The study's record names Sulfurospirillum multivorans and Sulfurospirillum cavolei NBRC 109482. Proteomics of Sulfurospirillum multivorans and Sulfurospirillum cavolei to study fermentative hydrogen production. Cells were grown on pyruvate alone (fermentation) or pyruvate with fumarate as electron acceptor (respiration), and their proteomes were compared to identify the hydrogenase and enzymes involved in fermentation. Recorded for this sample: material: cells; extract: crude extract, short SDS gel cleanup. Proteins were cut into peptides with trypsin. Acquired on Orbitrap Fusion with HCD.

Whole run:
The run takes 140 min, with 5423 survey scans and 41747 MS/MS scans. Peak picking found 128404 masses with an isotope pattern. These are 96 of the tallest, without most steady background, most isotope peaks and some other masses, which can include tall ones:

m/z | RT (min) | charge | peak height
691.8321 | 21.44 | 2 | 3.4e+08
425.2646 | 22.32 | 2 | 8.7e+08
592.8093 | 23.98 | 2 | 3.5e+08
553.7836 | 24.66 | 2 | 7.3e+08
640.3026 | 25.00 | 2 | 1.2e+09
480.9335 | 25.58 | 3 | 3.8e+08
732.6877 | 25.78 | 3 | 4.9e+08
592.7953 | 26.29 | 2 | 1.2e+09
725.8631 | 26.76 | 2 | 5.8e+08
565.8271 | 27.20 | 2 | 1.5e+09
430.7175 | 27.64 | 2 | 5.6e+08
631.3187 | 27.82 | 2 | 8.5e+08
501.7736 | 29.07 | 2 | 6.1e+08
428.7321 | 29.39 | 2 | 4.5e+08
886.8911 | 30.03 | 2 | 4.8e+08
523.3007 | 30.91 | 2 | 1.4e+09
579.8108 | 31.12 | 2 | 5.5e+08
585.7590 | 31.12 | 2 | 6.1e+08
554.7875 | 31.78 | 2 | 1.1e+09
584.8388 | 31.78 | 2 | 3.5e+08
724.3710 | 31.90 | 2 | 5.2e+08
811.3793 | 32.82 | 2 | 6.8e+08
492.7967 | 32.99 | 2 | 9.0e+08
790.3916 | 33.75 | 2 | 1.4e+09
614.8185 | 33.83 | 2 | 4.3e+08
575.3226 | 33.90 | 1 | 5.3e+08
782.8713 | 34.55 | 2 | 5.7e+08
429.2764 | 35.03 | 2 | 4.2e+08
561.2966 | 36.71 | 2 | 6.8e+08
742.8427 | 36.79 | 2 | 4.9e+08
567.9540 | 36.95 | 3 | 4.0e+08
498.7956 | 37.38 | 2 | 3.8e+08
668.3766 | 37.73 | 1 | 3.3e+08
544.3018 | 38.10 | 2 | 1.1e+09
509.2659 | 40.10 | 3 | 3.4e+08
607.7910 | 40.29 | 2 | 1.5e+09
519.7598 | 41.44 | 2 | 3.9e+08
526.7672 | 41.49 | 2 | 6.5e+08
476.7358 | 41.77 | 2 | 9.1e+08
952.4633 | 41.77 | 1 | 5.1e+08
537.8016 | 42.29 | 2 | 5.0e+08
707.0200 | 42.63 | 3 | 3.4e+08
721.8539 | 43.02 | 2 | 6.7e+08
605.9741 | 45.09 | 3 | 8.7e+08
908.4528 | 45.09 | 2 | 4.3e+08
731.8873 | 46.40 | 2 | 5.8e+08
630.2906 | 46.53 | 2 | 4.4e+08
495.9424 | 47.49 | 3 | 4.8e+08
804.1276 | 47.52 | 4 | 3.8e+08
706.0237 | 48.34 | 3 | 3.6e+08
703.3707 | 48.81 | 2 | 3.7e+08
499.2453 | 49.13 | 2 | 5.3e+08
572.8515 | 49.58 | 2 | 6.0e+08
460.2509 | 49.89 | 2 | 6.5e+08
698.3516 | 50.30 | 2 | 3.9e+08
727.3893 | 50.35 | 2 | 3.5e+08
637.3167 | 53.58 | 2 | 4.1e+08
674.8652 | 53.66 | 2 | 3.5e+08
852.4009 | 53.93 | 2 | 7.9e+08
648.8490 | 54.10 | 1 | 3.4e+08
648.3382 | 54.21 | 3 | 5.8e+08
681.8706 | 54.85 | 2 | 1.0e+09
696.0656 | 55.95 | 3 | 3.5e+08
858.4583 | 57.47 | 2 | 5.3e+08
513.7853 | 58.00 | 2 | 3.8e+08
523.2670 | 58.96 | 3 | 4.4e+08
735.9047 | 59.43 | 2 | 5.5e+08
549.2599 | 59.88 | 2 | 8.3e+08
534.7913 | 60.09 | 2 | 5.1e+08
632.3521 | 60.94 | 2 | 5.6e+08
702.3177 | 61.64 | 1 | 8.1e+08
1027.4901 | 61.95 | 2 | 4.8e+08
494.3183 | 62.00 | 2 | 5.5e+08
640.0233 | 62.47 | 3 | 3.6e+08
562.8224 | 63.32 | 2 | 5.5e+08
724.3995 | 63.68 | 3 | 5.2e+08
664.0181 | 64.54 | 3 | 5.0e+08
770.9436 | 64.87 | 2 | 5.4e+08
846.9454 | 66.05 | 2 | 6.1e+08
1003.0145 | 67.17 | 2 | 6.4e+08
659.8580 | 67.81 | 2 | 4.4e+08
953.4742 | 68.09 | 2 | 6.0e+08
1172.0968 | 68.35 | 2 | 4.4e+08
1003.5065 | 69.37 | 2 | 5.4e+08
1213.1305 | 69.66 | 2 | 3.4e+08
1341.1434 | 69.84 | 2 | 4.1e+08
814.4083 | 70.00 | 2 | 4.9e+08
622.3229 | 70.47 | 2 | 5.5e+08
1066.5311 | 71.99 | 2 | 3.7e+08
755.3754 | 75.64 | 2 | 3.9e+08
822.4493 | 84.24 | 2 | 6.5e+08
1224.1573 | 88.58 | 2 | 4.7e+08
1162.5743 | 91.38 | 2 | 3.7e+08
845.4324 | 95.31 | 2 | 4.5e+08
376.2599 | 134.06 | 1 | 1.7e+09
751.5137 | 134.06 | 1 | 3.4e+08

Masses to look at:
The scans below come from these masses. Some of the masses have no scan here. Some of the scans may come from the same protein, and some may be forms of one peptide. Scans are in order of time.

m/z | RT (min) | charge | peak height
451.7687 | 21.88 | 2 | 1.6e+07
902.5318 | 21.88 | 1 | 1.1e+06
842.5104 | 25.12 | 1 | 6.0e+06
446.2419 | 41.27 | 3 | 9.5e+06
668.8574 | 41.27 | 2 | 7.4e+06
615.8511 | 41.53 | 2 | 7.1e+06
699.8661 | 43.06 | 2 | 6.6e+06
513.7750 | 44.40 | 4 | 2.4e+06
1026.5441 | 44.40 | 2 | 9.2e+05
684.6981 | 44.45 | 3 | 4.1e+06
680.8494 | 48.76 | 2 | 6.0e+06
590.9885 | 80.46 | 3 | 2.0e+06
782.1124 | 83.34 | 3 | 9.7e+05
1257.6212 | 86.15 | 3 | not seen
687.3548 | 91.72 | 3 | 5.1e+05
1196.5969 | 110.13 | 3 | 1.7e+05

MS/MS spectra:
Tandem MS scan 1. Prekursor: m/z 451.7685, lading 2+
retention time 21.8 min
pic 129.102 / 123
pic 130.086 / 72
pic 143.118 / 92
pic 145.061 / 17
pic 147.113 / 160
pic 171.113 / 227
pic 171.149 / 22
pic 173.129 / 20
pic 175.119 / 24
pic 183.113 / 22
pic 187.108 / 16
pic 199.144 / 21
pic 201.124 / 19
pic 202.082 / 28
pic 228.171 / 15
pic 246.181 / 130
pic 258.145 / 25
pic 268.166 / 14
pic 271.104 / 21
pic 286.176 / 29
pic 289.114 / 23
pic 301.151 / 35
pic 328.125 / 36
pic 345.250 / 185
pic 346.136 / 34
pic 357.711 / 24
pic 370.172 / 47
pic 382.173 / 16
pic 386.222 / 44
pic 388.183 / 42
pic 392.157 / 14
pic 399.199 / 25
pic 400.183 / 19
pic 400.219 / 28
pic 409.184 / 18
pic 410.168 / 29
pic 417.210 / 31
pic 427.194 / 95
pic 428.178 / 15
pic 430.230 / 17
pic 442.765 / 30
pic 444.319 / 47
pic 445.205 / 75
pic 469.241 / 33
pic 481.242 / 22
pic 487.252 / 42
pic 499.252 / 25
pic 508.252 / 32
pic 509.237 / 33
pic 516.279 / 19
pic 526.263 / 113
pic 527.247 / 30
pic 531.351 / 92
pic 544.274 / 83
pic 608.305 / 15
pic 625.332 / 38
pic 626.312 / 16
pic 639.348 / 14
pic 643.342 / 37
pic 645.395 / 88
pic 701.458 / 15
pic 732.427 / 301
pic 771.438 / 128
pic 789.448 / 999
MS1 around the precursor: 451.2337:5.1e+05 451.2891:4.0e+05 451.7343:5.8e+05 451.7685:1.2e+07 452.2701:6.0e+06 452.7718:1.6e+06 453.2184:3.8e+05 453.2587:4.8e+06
Annotation: y1+ +K 147.113, y2+ +V 246.181, y3+ +V 345.250, y4+ +V 444.319, y5+ +S 531.351, y6+ +N 645.395, y7+ +S 732.427, y8+ +G 789.448, b2+ +IG 171.113, b3+ +S 258.145, y1-H2O+ 129.102, y1-NH3+ 130.086, y2-H2O+ 228.171, y7-H2O++ 357.711, y8-H2O+ 771.438, y8-H2O++ 386.222, b7-H2O+ 639.348, a2+ 143.118, precursor-H2O++ 442.765, int(GS) 145.061, int(VV-CO) 171.149, int(SV) 187.108, int(VV) 199.144, int(SN) 202.082, int(SVV-H2O) 268.166, int(SNS-H2O) 271.104, int(SVV) 286.176, int(SNS) 289.114, int(NSV) 301.151, int(GSNS) 346.136, int(SNSV) 388.183, int(NSVV) 400.219
What it could be:
  IGSNSVVVK	99%

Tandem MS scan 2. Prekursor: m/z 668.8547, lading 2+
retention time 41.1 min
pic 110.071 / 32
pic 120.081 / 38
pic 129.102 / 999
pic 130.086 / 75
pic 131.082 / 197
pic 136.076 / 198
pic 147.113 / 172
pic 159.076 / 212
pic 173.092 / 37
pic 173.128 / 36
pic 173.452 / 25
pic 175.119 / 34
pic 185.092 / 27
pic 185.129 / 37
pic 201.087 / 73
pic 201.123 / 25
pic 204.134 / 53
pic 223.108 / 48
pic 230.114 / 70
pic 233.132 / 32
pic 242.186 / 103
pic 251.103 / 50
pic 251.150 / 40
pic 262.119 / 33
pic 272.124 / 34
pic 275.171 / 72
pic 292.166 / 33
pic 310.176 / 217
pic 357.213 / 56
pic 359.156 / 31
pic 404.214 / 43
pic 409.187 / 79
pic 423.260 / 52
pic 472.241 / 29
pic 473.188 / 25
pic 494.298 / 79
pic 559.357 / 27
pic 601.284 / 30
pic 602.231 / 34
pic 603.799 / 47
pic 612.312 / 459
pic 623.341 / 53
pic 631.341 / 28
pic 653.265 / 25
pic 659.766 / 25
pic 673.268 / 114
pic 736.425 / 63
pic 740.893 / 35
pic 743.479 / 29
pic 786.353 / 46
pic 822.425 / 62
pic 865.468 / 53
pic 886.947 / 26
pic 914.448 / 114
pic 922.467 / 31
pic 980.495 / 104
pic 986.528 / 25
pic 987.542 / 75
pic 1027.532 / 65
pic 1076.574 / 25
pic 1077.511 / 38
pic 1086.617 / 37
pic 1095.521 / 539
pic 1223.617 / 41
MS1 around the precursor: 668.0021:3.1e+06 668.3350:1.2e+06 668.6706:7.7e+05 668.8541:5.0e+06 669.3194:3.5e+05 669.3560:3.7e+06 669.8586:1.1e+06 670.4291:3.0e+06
Annotation: y1+ +K 147.113, y2+ +Y 310.176, y3+ +I 423.260, y4+ +A 494.298, y5+ +E 623.341, y6+ +L 736.425, y7+ +E 865.468, y8+ +D 980.495, y9+ +D 1095.521, y10+ +K 1223.617, y10++ 612.312, b2+ +IK 242.186, b3+ +D 357.213, b4+ +D 472.241, b5+ +E 601.284, b8+ +LEA 914.448, b9+ +I 1027.532, y1-H2O+ 129.102, y1-NH3+ 130.086, y2-H2O+ 292.166, y9-H2O+ 1077.511, y10-NH3++ 603.799, int(EA-CO) 173.092, int(AI) 185.129, int(EA) 201.087, int(DDEL) 473.188, immonium Y 136.076
What it could be:
  IKDDELEAIYK	99%
Probably co-isolated: SAAEYANGHINGAINIEAGK (3+), giving b2+ 159.076, y2+ 204.134, b3+ 230.114, y3+ 275.171, b4+ 359.156, y4+ 404.214, y6+ 631.341, y10+ 986.528

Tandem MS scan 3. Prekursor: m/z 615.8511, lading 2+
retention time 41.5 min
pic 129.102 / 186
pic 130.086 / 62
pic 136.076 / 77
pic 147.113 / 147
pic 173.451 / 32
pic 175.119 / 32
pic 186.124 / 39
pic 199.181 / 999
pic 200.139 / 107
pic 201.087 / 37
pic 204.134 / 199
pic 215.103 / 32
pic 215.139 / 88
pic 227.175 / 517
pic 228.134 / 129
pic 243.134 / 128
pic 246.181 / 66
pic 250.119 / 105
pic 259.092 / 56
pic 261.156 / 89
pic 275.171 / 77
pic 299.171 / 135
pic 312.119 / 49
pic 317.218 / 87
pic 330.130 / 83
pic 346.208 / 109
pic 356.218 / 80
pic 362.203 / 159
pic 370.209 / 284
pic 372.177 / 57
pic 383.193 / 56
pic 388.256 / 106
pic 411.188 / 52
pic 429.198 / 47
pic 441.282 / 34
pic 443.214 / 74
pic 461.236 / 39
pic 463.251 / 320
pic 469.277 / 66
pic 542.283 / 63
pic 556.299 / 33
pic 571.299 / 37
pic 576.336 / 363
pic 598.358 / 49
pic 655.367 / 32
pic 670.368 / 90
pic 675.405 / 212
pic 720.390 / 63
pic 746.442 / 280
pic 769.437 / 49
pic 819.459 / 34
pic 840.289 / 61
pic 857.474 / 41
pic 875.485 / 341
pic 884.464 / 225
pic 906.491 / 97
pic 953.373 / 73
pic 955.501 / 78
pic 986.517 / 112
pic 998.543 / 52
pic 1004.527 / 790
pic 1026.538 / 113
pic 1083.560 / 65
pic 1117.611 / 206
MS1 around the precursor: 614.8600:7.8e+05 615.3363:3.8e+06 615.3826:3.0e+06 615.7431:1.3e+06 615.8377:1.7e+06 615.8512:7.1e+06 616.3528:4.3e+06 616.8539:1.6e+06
Annotation: y1+ +K 147.113, y2+ +N 261.156, y3+ +T 362.203, y4+ +T 463.251, y5+ +L 576.336, y6+ +V 675.405, y7+ +A 746.442, y8+ +E 875.485, y9+ +E 1004.527, y10+ +L 1117.611, b2+ +IL 227.175, b3+ +E 356.218, b5+ +EA 556.299, b6+ +V 655.367, y1-H2O+ 129.102, y1-NH3+ 130.086, y8-H2O+ 857.474, y9-H2O+ 986.517, a2+ 199.181, int(EA) 201.087, int(LT) 215.139, int(LE) 243.134, int(EE) 259.092, int(EEA-H2O) 312.119, int(EEA) 330.130, int(LEE) 372.177, int(EEAV) 429.198, int(LEEA) 443.214
What it could be:
  ILEEAVLTTNK	99%
Probably co-isolated: RDWIVVDAAGK (2+), giving y2+ 204.134, y3+ 275.171, y4+ 346.208, y5+ 461.236, b4+ 571.299, b5+ 670.368, b6+ 769.437, b7+ 884.464, b8+ 955.501, b9+ 1026.538, b10+ 1083.560

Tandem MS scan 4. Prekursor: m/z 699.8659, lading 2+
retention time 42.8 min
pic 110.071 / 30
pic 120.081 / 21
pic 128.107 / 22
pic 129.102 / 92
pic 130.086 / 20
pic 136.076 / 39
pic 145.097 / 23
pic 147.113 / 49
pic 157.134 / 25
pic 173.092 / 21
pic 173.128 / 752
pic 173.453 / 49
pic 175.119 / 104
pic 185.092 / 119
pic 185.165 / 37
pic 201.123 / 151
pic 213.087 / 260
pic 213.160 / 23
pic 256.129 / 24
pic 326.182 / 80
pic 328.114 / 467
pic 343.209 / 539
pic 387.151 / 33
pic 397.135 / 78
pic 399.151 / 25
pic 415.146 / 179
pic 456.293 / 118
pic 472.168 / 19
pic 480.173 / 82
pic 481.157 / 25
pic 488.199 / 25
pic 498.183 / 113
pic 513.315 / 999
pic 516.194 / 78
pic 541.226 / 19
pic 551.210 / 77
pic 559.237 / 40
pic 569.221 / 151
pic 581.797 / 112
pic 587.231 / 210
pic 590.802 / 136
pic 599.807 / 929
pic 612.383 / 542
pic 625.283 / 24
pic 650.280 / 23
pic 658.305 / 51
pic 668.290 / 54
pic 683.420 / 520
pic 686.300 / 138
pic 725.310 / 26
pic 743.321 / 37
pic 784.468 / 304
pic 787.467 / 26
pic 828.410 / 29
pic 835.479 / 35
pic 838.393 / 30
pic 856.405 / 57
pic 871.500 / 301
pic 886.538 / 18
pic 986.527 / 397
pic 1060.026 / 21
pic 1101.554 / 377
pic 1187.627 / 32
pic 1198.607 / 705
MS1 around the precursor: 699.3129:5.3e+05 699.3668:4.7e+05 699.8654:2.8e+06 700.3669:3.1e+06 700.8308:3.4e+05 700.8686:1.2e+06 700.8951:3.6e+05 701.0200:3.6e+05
Annotation: y1+ +R 175.119, y3+ +PA 343.209, y4+ +L 456.293, y5+ +G 513.315, y6+ +V 612.383, y7+ +A 683.420, y8+ +T 784.468, y9+ +S 871.500, y10+ +D 986.527, y11+ +D 1101.554, y12+ +P 1198.607, y12++ 599.807, b2+ +SI 201.123, y3-NH3+ 326.182, y12-H2O++ 590.802, a2+ 173.128, int(TA-CO) 145.097, int(TA) 173.092, int(PD-CO) 185.092, int(PD) 213.087, int(PDD) 328.114, int(PDDS) 415.146, int(PDDST) 516.194, int(PDDSTA) 587.231
What it could be:
  SIPDDSTAVGLPAR	99%

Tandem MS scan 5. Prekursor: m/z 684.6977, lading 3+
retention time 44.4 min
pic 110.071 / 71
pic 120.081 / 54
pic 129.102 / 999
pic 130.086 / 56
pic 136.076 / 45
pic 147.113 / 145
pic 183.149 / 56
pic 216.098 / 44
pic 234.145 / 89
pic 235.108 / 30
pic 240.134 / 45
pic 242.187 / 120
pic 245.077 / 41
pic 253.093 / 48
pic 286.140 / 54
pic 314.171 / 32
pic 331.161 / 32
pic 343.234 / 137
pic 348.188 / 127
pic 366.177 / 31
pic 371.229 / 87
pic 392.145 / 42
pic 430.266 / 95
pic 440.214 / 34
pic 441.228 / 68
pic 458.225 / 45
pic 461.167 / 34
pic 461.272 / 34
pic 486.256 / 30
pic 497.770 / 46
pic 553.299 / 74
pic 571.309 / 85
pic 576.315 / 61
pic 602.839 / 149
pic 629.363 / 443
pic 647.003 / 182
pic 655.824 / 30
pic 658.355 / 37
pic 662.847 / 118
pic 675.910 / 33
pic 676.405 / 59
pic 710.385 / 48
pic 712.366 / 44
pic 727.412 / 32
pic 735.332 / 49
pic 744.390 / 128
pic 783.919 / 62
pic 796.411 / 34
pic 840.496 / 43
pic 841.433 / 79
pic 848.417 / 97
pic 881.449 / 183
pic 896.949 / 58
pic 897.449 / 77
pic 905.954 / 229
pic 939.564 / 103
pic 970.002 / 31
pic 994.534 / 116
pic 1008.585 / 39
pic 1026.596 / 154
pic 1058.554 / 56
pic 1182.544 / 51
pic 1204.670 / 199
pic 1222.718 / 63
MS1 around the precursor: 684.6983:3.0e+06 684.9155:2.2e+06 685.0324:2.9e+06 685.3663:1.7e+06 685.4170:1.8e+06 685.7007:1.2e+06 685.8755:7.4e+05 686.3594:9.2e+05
Annotation: y1+ +K 147.113, y2+ +S 234.145, y3+ +N 348.188, y4+ +I 461.272, y6+ +PA 629.363, y7+ +D 744.390, y8+ +H 881.449, y8++ 441.228, y9+ +L 994.534, y9++ 497.770, y11+ +PI 1204.670, y11++ 602.839, y13++ +SQ 710.385, y14++ +F 783.919, y15++ +D 841.433, y16++ +E 905.954, y17++ +K 970.002, y17+++ 647.003, b2+ +IK 242.187, b3+ +E 371.229, b4+ +D 486.256, b7+ +FSQ 848.417, b9+ +PI 1058.554, b12++ +LHD 712.366, b14++ +PA 796.411, y1-H2O+ 129.102, y1-NH3+ 130.086, y3-NH3+ 331.161, y12-NH3++ 658.355, y16-H2O++ 896.949, y16-NH3++ 897.449, a3+ 343.234, int(SQ) 216.098, int(FS) 235.108, int(ED) 245.077, int(HD) 253.093, int(LHD) 366.177, int(EDF) 392.145, int(PILHD) 576.315, immonium H 110.071, immonium F 120.081
What it could be:
  IKEDFSQPILHDPAINSK	99%

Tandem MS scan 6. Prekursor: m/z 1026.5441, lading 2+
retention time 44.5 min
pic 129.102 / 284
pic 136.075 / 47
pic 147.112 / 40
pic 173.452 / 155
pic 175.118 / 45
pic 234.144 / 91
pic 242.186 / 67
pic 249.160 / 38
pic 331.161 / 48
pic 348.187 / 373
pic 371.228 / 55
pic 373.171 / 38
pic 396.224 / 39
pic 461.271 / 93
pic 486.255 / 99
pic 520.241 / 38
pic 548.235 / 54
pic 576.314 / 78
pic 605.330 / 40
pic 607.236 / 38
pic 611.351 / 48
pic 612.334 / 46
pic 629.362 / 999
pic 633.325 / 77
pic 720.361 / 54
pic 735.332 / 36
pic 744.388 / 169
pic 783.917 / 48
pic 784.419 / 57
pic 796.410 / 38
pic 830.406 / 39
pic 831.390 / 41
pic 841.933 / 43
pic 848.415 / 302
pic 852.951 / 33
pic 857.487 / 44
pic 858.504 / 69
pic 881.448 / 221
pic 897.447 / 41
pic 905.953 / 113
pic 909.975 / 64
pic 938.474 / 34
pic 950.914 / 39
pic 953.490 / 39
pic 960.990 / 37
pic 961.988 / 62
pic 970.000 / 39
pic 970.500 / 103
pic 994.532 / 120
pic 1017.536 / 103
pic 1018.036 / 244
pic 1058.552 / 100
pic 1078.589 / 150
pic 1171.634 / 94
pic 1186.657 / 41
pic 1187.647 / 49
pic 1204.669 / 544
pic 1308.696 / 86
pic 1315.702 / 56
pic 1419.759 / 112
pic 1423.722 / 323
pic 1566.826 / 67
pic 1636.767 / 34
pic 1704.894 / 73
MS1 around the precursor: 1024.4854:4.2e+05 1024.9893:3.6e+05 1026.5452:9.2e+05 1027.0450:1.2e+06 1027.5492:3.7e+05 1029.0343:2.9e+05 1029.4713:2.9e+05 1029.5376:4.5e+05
Same neutral mass as scan 5, in a different charge state and at about the same time. Recurring here: that scan's y6+, y7+, y8+, y9+, y11+, y14++, y16++ and y17++.
Annotation: y1+ +K 147.112, y2+ +S 234.144, y3+ +N 348.187, y4+ +I 461.271, y6+ +PA 629.362, y7+ +D 744.388, y8+ +H 881.448, y9+ +L 994.532, y11+ +PI 1204.669, y13+ +SQ 1419.759, y14+ +F 1566.826, y14++ 783.917, y16++ +ED 905.953, y17++ +K 970.000, b2+ +IK 242.186, b3+ +E 371.228, b4+ +D 486.255, b5+ +F 633.325, b6+ +S 720.361, b7+ +Q 848.415, b9+ +PI 1058.552, b10+ +L 1171.634, b11+ +H 1308.696, b12+ +D 1423.722, b14++ +PA 796.410, b15+ +I 1704.894, b15++ 852.951, b16++ +N 909.975, b17++ +S 953.490, y1-H2O+ 129.102, y3-NH3+ 331.161, y6-H2O+ 611.351, y6-NH3+ 612.334, y11-H2O+ 1186.657, y11-NH3+ 1187.647, y12-NH3+ 1315.702, y16-NH3++ 897.447, y17-H2O++ 960.990, b7-H2O+ 830.406, b7-NH3+ 831.390, a5+ 605.330, precursor-H2O++ 1017.536, precursor-NH3++ 1018.036, int(KED) 373.171, int(PAIN) 396.224, int(KEDF) 520.241, int(PILHD) 576.314, y14++ isotope 784.419
What it could be:
  IKEDFSQPILHDPAINSK	99%

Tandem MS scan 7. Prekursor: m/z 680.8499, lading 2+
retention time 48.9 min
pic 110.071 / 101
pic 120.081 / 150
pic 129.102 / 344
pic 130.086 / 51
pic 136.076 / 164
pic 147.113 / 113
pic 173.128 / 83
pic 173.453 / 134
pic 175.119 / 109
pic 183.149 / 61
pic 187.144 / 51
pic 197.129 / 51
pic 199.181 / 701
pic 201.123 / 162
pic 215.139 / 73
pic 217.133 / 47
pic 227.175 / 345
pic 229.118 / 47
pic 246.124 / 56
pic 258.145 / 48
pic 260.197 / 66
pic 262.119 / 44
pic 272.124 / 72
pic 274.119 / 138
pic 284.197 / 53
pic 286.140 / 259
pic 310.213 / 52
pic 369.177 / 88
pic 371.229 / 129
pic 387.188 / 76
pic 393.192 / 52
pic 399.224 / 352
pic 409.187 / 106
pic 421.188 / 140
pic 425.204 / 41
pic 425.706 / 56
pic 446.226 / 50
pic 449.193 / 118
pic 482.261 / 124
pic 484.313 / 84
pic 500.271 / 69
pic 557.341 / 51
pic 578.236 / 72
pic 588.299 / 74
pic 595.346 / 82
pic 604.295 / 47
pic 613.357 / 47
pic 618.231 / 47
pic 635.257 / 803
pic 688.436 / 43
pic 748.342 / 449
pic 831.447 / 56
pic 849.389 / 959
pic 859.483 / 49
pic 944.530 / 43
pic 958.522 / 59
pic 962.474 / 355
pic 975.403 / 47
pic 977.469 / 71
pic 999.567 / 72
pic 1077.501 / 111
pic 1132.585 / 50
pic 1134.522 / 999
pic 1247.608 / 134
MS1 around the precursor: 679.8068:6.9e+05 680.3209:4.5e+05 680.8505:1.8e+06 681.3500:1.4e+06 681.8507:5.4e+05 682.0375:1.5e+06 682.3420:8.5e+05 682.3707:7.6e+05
Annotation: y1+ +R 175.119, y3+ +NC[Carbamidomethyl] 449.193, y4+ +E 578.236, y5+ +G 635.257, y6+ +I 748.342, y7+ +T 849.389, y8+ +I 962.474, y9+ +D 1077.501, y10+ +G 1134.522, y11+ +L 1247.608, b2+ +IL 227.175, b3+ +G 284.197, b4+ +D 399.224, b6+ +IT 613.357, y5-NH3+ 618.231, b6-H2O+ 595.346, a2+ 199.181, a4+ 371.229, int(IT-CO) 187.144, int(IT-H2O) 197.129, int(DI-CO) 201.123, int(IT) 215.139, int(DI) 229.118, int(LGD) 286.140, int(GDIT) 387.188
What it could be:
  ILGDITIGENC[Carbamidomethyl]R	99%

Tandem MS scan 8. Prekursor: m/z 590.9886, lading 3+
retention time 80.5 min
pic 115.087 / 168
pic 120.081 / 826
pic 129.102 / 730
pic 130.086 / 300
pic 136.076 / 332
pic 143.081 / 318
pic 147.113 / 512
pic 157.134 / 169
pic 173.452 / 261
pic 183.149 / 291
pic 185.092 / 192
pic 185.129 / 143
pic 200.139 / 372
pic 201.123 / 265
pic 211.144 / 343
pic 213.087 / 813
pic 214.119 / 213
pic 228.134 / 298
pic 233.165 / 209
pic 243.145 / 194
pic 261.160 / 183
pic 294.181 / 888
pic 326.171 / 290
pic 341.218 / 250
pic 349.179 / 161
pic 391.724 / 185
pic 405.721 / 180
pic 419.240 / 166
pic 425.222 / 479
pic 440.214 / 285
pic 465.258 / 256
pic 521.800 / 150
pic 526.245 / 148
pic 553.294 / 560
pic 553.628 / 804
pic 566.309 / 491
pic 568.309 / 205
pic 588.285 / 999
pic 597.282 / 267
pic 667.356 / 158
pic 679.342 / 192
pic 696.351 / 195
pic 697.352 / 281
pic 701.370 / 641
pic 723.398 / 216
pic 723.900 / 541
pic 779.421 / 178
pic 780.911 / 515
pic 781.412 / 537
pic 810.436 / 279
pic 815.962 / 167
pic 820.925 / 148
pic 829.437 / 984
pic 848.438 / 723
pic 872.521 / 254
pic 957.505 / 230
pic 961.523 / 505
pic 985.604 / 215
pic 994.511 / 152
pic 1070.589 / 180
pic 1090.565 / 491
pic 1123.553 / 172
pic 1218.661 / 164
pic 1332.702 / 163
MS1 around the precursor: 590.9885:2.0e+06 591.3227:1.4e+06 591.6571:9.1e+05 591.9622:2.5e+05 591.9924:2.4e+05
Annotation: y1+ +K 147.113, y2+ +F 294.181, y3+ +M 425.222, y4+ +Y 588.285, y5+ +I 701.370, y6+ +F 848.438, y7+ +L 961.523, y8+ +E 1090.565, y9+ +K 1218.661, y10+ +N 1332.702, y11++ +I 723.398, y12++ +D 780.911, y13++ +P 829.437, b2+ +IP 211.144, b3+ +D 326.171, b5+ +IN 553.294, b7+ +KE 810.436, b7++ 405.721, b9+ +LF 1070.589, y1-H2O+ 129.102, y1-NH3+ 130.086, y13-NH3++ 820.925, a2+ 183.149, int(PD-CO) 185.092, int(IN-CO) 200.139, int(PD) 213.087, int(IN) 228.134, int(LF-CO) 233.165, int(NK) 243.145, int(LF) 261.160, int(PDIN) 440.214, int(PDINK) 568.309, int(PDINKE) 697.352, immonium F 120.081, immonium Y 136.076, y12++ isotope 781.412
What it could be:
  IPDINKELFIYMFK	99%

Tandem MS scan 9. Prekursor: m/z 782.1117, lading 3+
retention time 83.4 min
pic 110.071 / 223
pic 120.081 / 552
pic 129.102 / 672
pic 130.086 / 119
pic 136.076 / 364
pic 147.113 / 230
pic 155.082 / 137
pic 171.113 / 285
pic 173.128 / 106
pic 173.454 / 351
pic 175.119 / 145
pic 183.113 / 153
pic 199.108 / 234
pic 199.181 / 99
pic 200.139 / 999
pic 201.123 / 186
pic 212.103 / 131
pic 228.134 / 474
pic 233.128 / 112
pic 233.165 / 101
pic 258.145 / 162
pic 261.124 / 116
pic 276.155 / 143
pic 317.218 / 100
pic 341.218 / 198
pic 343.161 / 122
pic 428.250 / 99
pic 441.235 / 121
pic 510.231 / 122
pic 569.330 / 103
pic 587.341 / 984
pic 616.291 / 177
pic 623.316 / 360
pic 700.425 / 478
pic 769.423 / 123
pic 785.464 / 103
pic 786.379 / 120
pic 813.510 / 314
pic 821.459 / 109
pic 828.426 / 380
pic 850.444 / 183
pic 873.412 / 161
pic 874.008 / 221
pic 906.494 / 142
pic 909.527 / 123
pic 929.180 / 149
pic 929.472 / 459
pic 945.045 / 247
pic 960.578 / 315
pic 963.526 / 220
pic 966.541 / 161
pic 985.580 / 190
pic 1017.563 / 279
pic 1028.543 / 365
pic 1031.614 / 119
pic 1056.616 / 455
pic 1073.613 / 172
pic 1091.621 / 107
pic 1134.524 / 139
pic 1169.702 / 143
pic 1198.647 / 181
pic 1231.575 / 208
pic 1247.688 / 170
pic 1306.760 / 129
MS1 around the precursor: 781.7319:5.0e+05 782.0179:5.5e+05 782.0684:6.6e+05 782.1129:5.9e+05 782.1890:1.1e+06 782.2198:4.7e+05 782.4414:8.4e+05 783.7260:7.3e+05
Annotation: y1+ +R 175.119, y7+ 785.464, y9+ +SL 985.580, y10+ +A 1056.616, y11+ +I 1169.702, y12+ +H 1306.760, y16++ 874.008, y17++ +A 909.527, y18++ +A 945.045, y21++ +SGI 1073.613, b2+ +TP 199.108, b4+ +SG 343.161, a2+ 171.113, a3+ 258.145, immonium H 110.071
What it could be:
  TPSGIAAPIVMHIASLQANLALR	99%
Probably co-isolated: NLLTGHDVLKPYIGDKIDTAFILPTIEK (4+), giving y1+ 147.113, b2+ 228.134, y2+ 276.155, b3+ 341.218, y5+ 587.341, y6+ 700.425, y7+ 813.510, b8+ 850.444, y8+ 960.578, b9+ 963.526, y9+ 1031.614, b10+ 1091.621, y11+ 1247.688

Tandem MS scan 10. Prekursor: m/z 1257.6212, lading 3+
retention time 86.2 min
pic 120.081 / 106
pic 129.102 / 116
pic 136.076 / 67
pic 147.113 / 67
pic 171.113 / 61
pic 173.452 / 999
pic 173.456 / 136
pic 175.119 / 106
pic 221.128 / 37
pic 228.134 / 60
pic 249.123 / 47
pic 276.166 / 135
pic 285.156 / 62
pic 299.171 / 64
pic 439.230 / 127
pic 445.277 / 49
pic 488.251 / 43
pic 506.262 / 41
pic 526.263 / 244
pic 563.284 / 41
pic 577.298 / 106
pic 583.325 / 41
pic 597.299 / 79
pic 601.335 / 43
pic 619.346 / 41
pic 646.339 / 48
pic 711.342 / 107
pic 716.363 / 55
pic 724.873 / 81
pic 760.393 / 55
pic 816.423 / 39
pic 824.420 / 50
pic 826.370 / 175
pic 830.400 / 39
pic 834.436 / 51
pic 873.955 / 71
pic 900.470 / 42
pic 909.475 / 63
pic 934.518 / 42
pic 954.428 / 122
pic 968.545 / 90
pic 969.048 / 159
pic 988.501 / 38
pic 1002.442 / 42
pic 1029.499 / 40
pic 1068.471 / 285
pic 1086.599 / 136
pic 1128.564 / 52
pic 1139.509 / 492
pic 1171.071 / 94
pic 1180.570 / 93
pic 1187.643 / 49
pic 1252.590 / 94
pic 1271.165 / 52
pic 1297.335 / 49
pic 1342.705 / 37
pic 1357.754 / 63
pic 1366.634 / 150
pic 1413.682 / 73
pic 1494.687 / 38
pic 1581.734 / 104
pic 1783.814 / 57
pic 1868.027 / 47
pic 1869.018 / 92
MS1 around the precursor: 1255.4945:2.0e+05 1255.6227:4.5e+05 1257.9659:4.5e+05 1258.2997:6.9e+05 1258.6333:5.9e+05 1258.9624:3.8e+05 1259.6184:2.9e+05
Annotation: y1+ +R 175.119, y2+ +T 276.166, y3+ +Y 439.230, y4+ +S 526.263, y5+ +A 597.299, y6+ +N 711.342, y7+ +D 826.370, y8+ +Q 954.428, y9+ +N 1068.471, y10+ +A 1139.509, y11+ +I 1252.590, y12+ +N 1366.634, y13+ +Q 1494.687, y14+ +S 1581.734, y16+ +TT 1783.814, b2+ +GL 171.113, b5+ +FST 506.262, b6+ +L 619.346, b8+ +NT 834.436, b5-H2O+ 488.251, b6-H2O+ 601.335, b7-NH3+ 716.363, b8-H2O+ 816.423, int(LN) 228.134, int(ALN) 299.171, immonium F 120.081, immonium Y 136.076
What it could be:
  GLFSTLNTGTSALNAAQVAVATTSQNIANQDNASYTR	99%

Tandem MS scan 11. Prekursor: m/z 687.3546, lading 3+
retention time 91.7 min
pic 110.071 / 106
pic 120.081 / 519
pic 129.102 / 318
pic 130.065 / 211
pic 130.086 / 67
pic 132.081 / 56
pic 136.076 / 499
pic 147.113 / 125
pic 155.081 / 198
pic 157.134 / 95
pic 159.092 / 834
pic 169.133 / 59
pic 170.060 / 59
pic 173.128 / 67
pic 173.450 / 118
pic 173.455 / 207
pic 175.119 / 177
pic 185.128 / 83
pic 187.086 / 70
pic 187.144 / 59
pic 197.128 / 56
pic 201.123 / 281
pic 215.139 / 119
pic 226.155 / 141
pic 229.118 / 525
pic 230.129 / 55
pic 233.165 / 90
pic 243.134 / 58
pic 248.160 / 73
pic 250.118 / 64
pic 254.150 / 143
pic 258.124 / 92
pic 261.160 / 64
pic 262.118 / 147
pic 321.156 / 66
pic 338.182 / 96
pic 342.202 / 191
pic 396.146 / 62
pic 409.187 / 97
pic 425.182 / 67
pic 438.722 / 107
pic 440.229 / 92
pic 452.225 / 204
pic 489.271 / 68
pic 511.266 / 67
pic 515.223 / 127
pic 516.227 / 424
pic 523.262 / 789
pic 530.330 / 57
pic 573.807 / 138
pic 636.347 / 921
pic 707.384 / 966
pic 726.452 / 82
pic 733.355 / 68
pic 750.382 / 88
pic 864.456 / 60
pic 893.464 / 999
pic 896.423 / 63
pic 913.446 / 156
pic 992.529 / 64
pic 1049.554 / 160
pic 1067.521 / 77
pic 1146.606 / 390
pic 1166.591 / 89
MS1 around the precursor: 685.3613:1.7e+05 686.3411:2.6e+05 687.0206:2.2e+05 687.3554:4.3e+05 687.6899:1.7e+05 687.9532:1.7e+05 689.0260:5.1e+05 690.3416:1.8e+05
Annotation: y1+ +R 175.119, y2+ +Y 338.182, y3+ +N 452.225, y4+ +A 523.262, y6+ +AL 707.384, y7+ +W 893.464, y8+ +V 992.529, y9+ +G 1049.554, y10+ +P 1146.606, y10++ 573.807, b2+ +VE 229.118, b3+ +L 342.202, b4+ +F 489.271, b6+ +FN 750.382, b7+ +Y 913.446, b9+ +PG 1067.521, b10+ +V 1166.591, y2-NH3+ 321.156, y7-NH3++ 438.722, b6-NH3+ 733.355, b7-NH3+ 896.423, a2+ 201.123, int(PG) 155.081, int(AL-CO) 157.134, int(AL) 185.128, int(EL-CO) 215.139, int(WA-CO) 230.129, int(LF-CO) 233.165, int(EL) 243.134, int(PGV) 254.150, int(WA) 258.124, int(LF) 261.160, int(FN) 262.118, int(FFN) 409.187, int(FNY) 425.182, int(PGVW) 440.229, int(PGVWA) 511.266, immonium F 120.081, immonium Y 136.076, immonium W 159.092
What it could be:
  VELFFNYPGVWALANYR as its M+1 isotope	99%

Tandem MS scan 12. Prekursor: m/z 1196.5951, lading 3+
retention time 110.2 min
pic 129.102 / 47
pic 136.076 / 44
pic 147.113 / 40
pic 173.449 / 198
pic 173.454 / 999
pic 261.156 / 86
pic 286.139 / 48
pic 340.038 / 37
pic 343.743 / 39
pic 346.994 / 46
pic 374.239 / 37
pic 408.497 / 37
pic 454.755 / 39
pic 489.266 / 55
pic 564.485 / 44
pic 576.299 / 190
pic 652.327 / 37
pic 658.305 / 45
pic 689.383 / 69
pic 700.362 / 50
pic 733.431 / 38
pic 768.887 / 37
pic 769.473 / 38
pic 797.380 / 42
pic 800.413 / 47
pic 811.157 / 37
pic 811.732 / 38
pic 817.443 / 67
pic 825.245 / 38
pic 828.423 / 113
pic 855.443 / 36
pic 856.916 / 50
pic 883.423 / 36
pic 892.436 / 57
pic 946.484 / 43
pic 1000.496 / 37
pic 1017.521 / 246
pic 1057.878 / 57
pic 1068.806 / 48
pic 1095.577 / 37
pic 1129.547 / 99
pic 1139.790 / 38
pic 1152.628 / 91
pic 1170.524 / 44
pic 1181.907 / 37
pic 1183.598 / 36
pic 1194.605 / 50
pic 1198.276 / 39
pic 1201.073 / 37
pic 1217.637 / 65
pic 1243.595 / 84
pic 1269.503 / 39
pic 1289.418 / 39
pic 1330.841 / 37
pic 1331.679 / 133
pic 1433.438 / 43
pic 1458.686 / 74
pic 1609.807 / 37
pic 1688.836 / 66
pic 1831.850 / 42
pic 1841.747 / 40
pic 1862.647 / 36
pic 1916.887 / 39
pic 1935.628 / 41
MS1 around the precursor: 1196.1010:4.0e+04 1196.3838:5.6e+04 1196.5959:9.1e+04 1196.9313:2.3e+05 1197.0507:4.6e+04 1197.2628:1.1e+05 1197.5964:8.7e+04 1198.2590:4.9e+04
Annotation: y1+ +K 147.113, y2+ +N 261.156, y3+ +I 374.239, y4+ +D 489.266, y5+ +S 576.299, y6+ +I 689.383, y7+ +Q 817.443, y8+ +E 946.484, y9+ +A 1017.521, y11+ +SI 1217.637, y12+ +N 1331.679, y15+ +DEI 1688.836, b6+ 700.362, b7+ +Q 828.423, b10+ +DSV 1129.547, b11+ +N 1243.595, b13+ +SQ 1458.686, y1-H2O+ 129.102, y7-NH3+ 800.413, y9-NH3+ 1000.496, b16-NH3++ 856.916, int(AVD) 286.139
What it could be:
  DSLRDLQDSVNSQLGTAVDEINSIAEQISDINK	99%

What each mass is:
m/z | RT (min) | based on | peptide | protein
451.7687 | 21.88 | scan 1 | IGSNSVVVK | serine O-acetyltransferase (A0AA86ANY8)
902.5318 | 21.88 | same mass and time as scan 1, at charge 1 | IGSNSVVVK | serine O-acetyltransferase (A0AA86ANY8)
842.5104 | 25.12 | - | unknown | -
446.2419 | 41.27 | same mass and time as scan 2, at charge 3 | IKDDELEAIYK | serine O-acetyltransferase (A0AA86ANY8)
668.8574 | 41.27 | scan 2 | IKDDELEAIYK | serine O-acetyltransferase (A0AA86ANY8)
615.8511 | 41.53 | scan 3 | ILEEAVLTTNK | serine O-acetyltransferase (A0AA86ANY8)
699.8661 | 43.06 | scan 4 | SIPDDSTAVGLPAR | serine O-acetyltransferase (A0AA86ANY8)
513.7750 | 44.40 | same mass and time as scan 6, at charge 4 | IKEDFSQPILHDPAINSK | serine O-acetyltransferase (A0AA86ANY8)
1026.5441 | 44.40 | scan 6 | IKEDFSQPILHDPAINSK | serine O-acetyltransferase (A0AA86ANY8)
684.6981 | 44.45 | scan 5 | IKEDFSQPILHDPAINSK | serine O-acetyltransferase (A0AA86ANY8)
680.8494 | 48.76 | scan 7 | ILGDITIGENC[Carbamidomethyl]R | serine O-acetyltransferase (A0AA86ANY8)
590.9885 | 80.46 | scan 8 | IPDINKELFIYMFK | serine O-acetyltransferase (A0AA86ANY8)
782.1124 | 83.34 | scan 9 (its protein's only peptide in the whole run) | TPSGIAAPIVMHIASLQANLALR | Sulfur carrier protein adenylyltransferase ThiF-like (A0AA86AKI3) (rests on one peptide)
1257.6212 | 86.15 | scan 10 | GLFSTLNTGTSALNAAQVAVATTSQNIANQDNASYTR | flgK
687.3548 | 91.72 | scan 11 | VELFFNYPGVWALANYR as its M+1 isotope | serine O-acetyltransferase (A0AA86ANY8)
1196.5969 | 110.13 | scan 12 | DSLRDLQDSVNSQLGTAVDEINSIAEQISDINK | flgK

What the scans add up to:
- Scans 1, 2, 3, 4, 5, 6, 7, 8 and 11: 8 peptides of serine O-acetyltransferase (SMUL_1655, A0AA86ANY8). These scans cover residues 10-44, 138-172, 188-201, 205-215 and 219-229 of its 237 residues.
- Scans 10 and 12: 2 peptides of Flagellar hook-associated protein 1 (flgK, A0AA86AL14). These scans cover residues 2-38 and 152-184 of its 615 residues.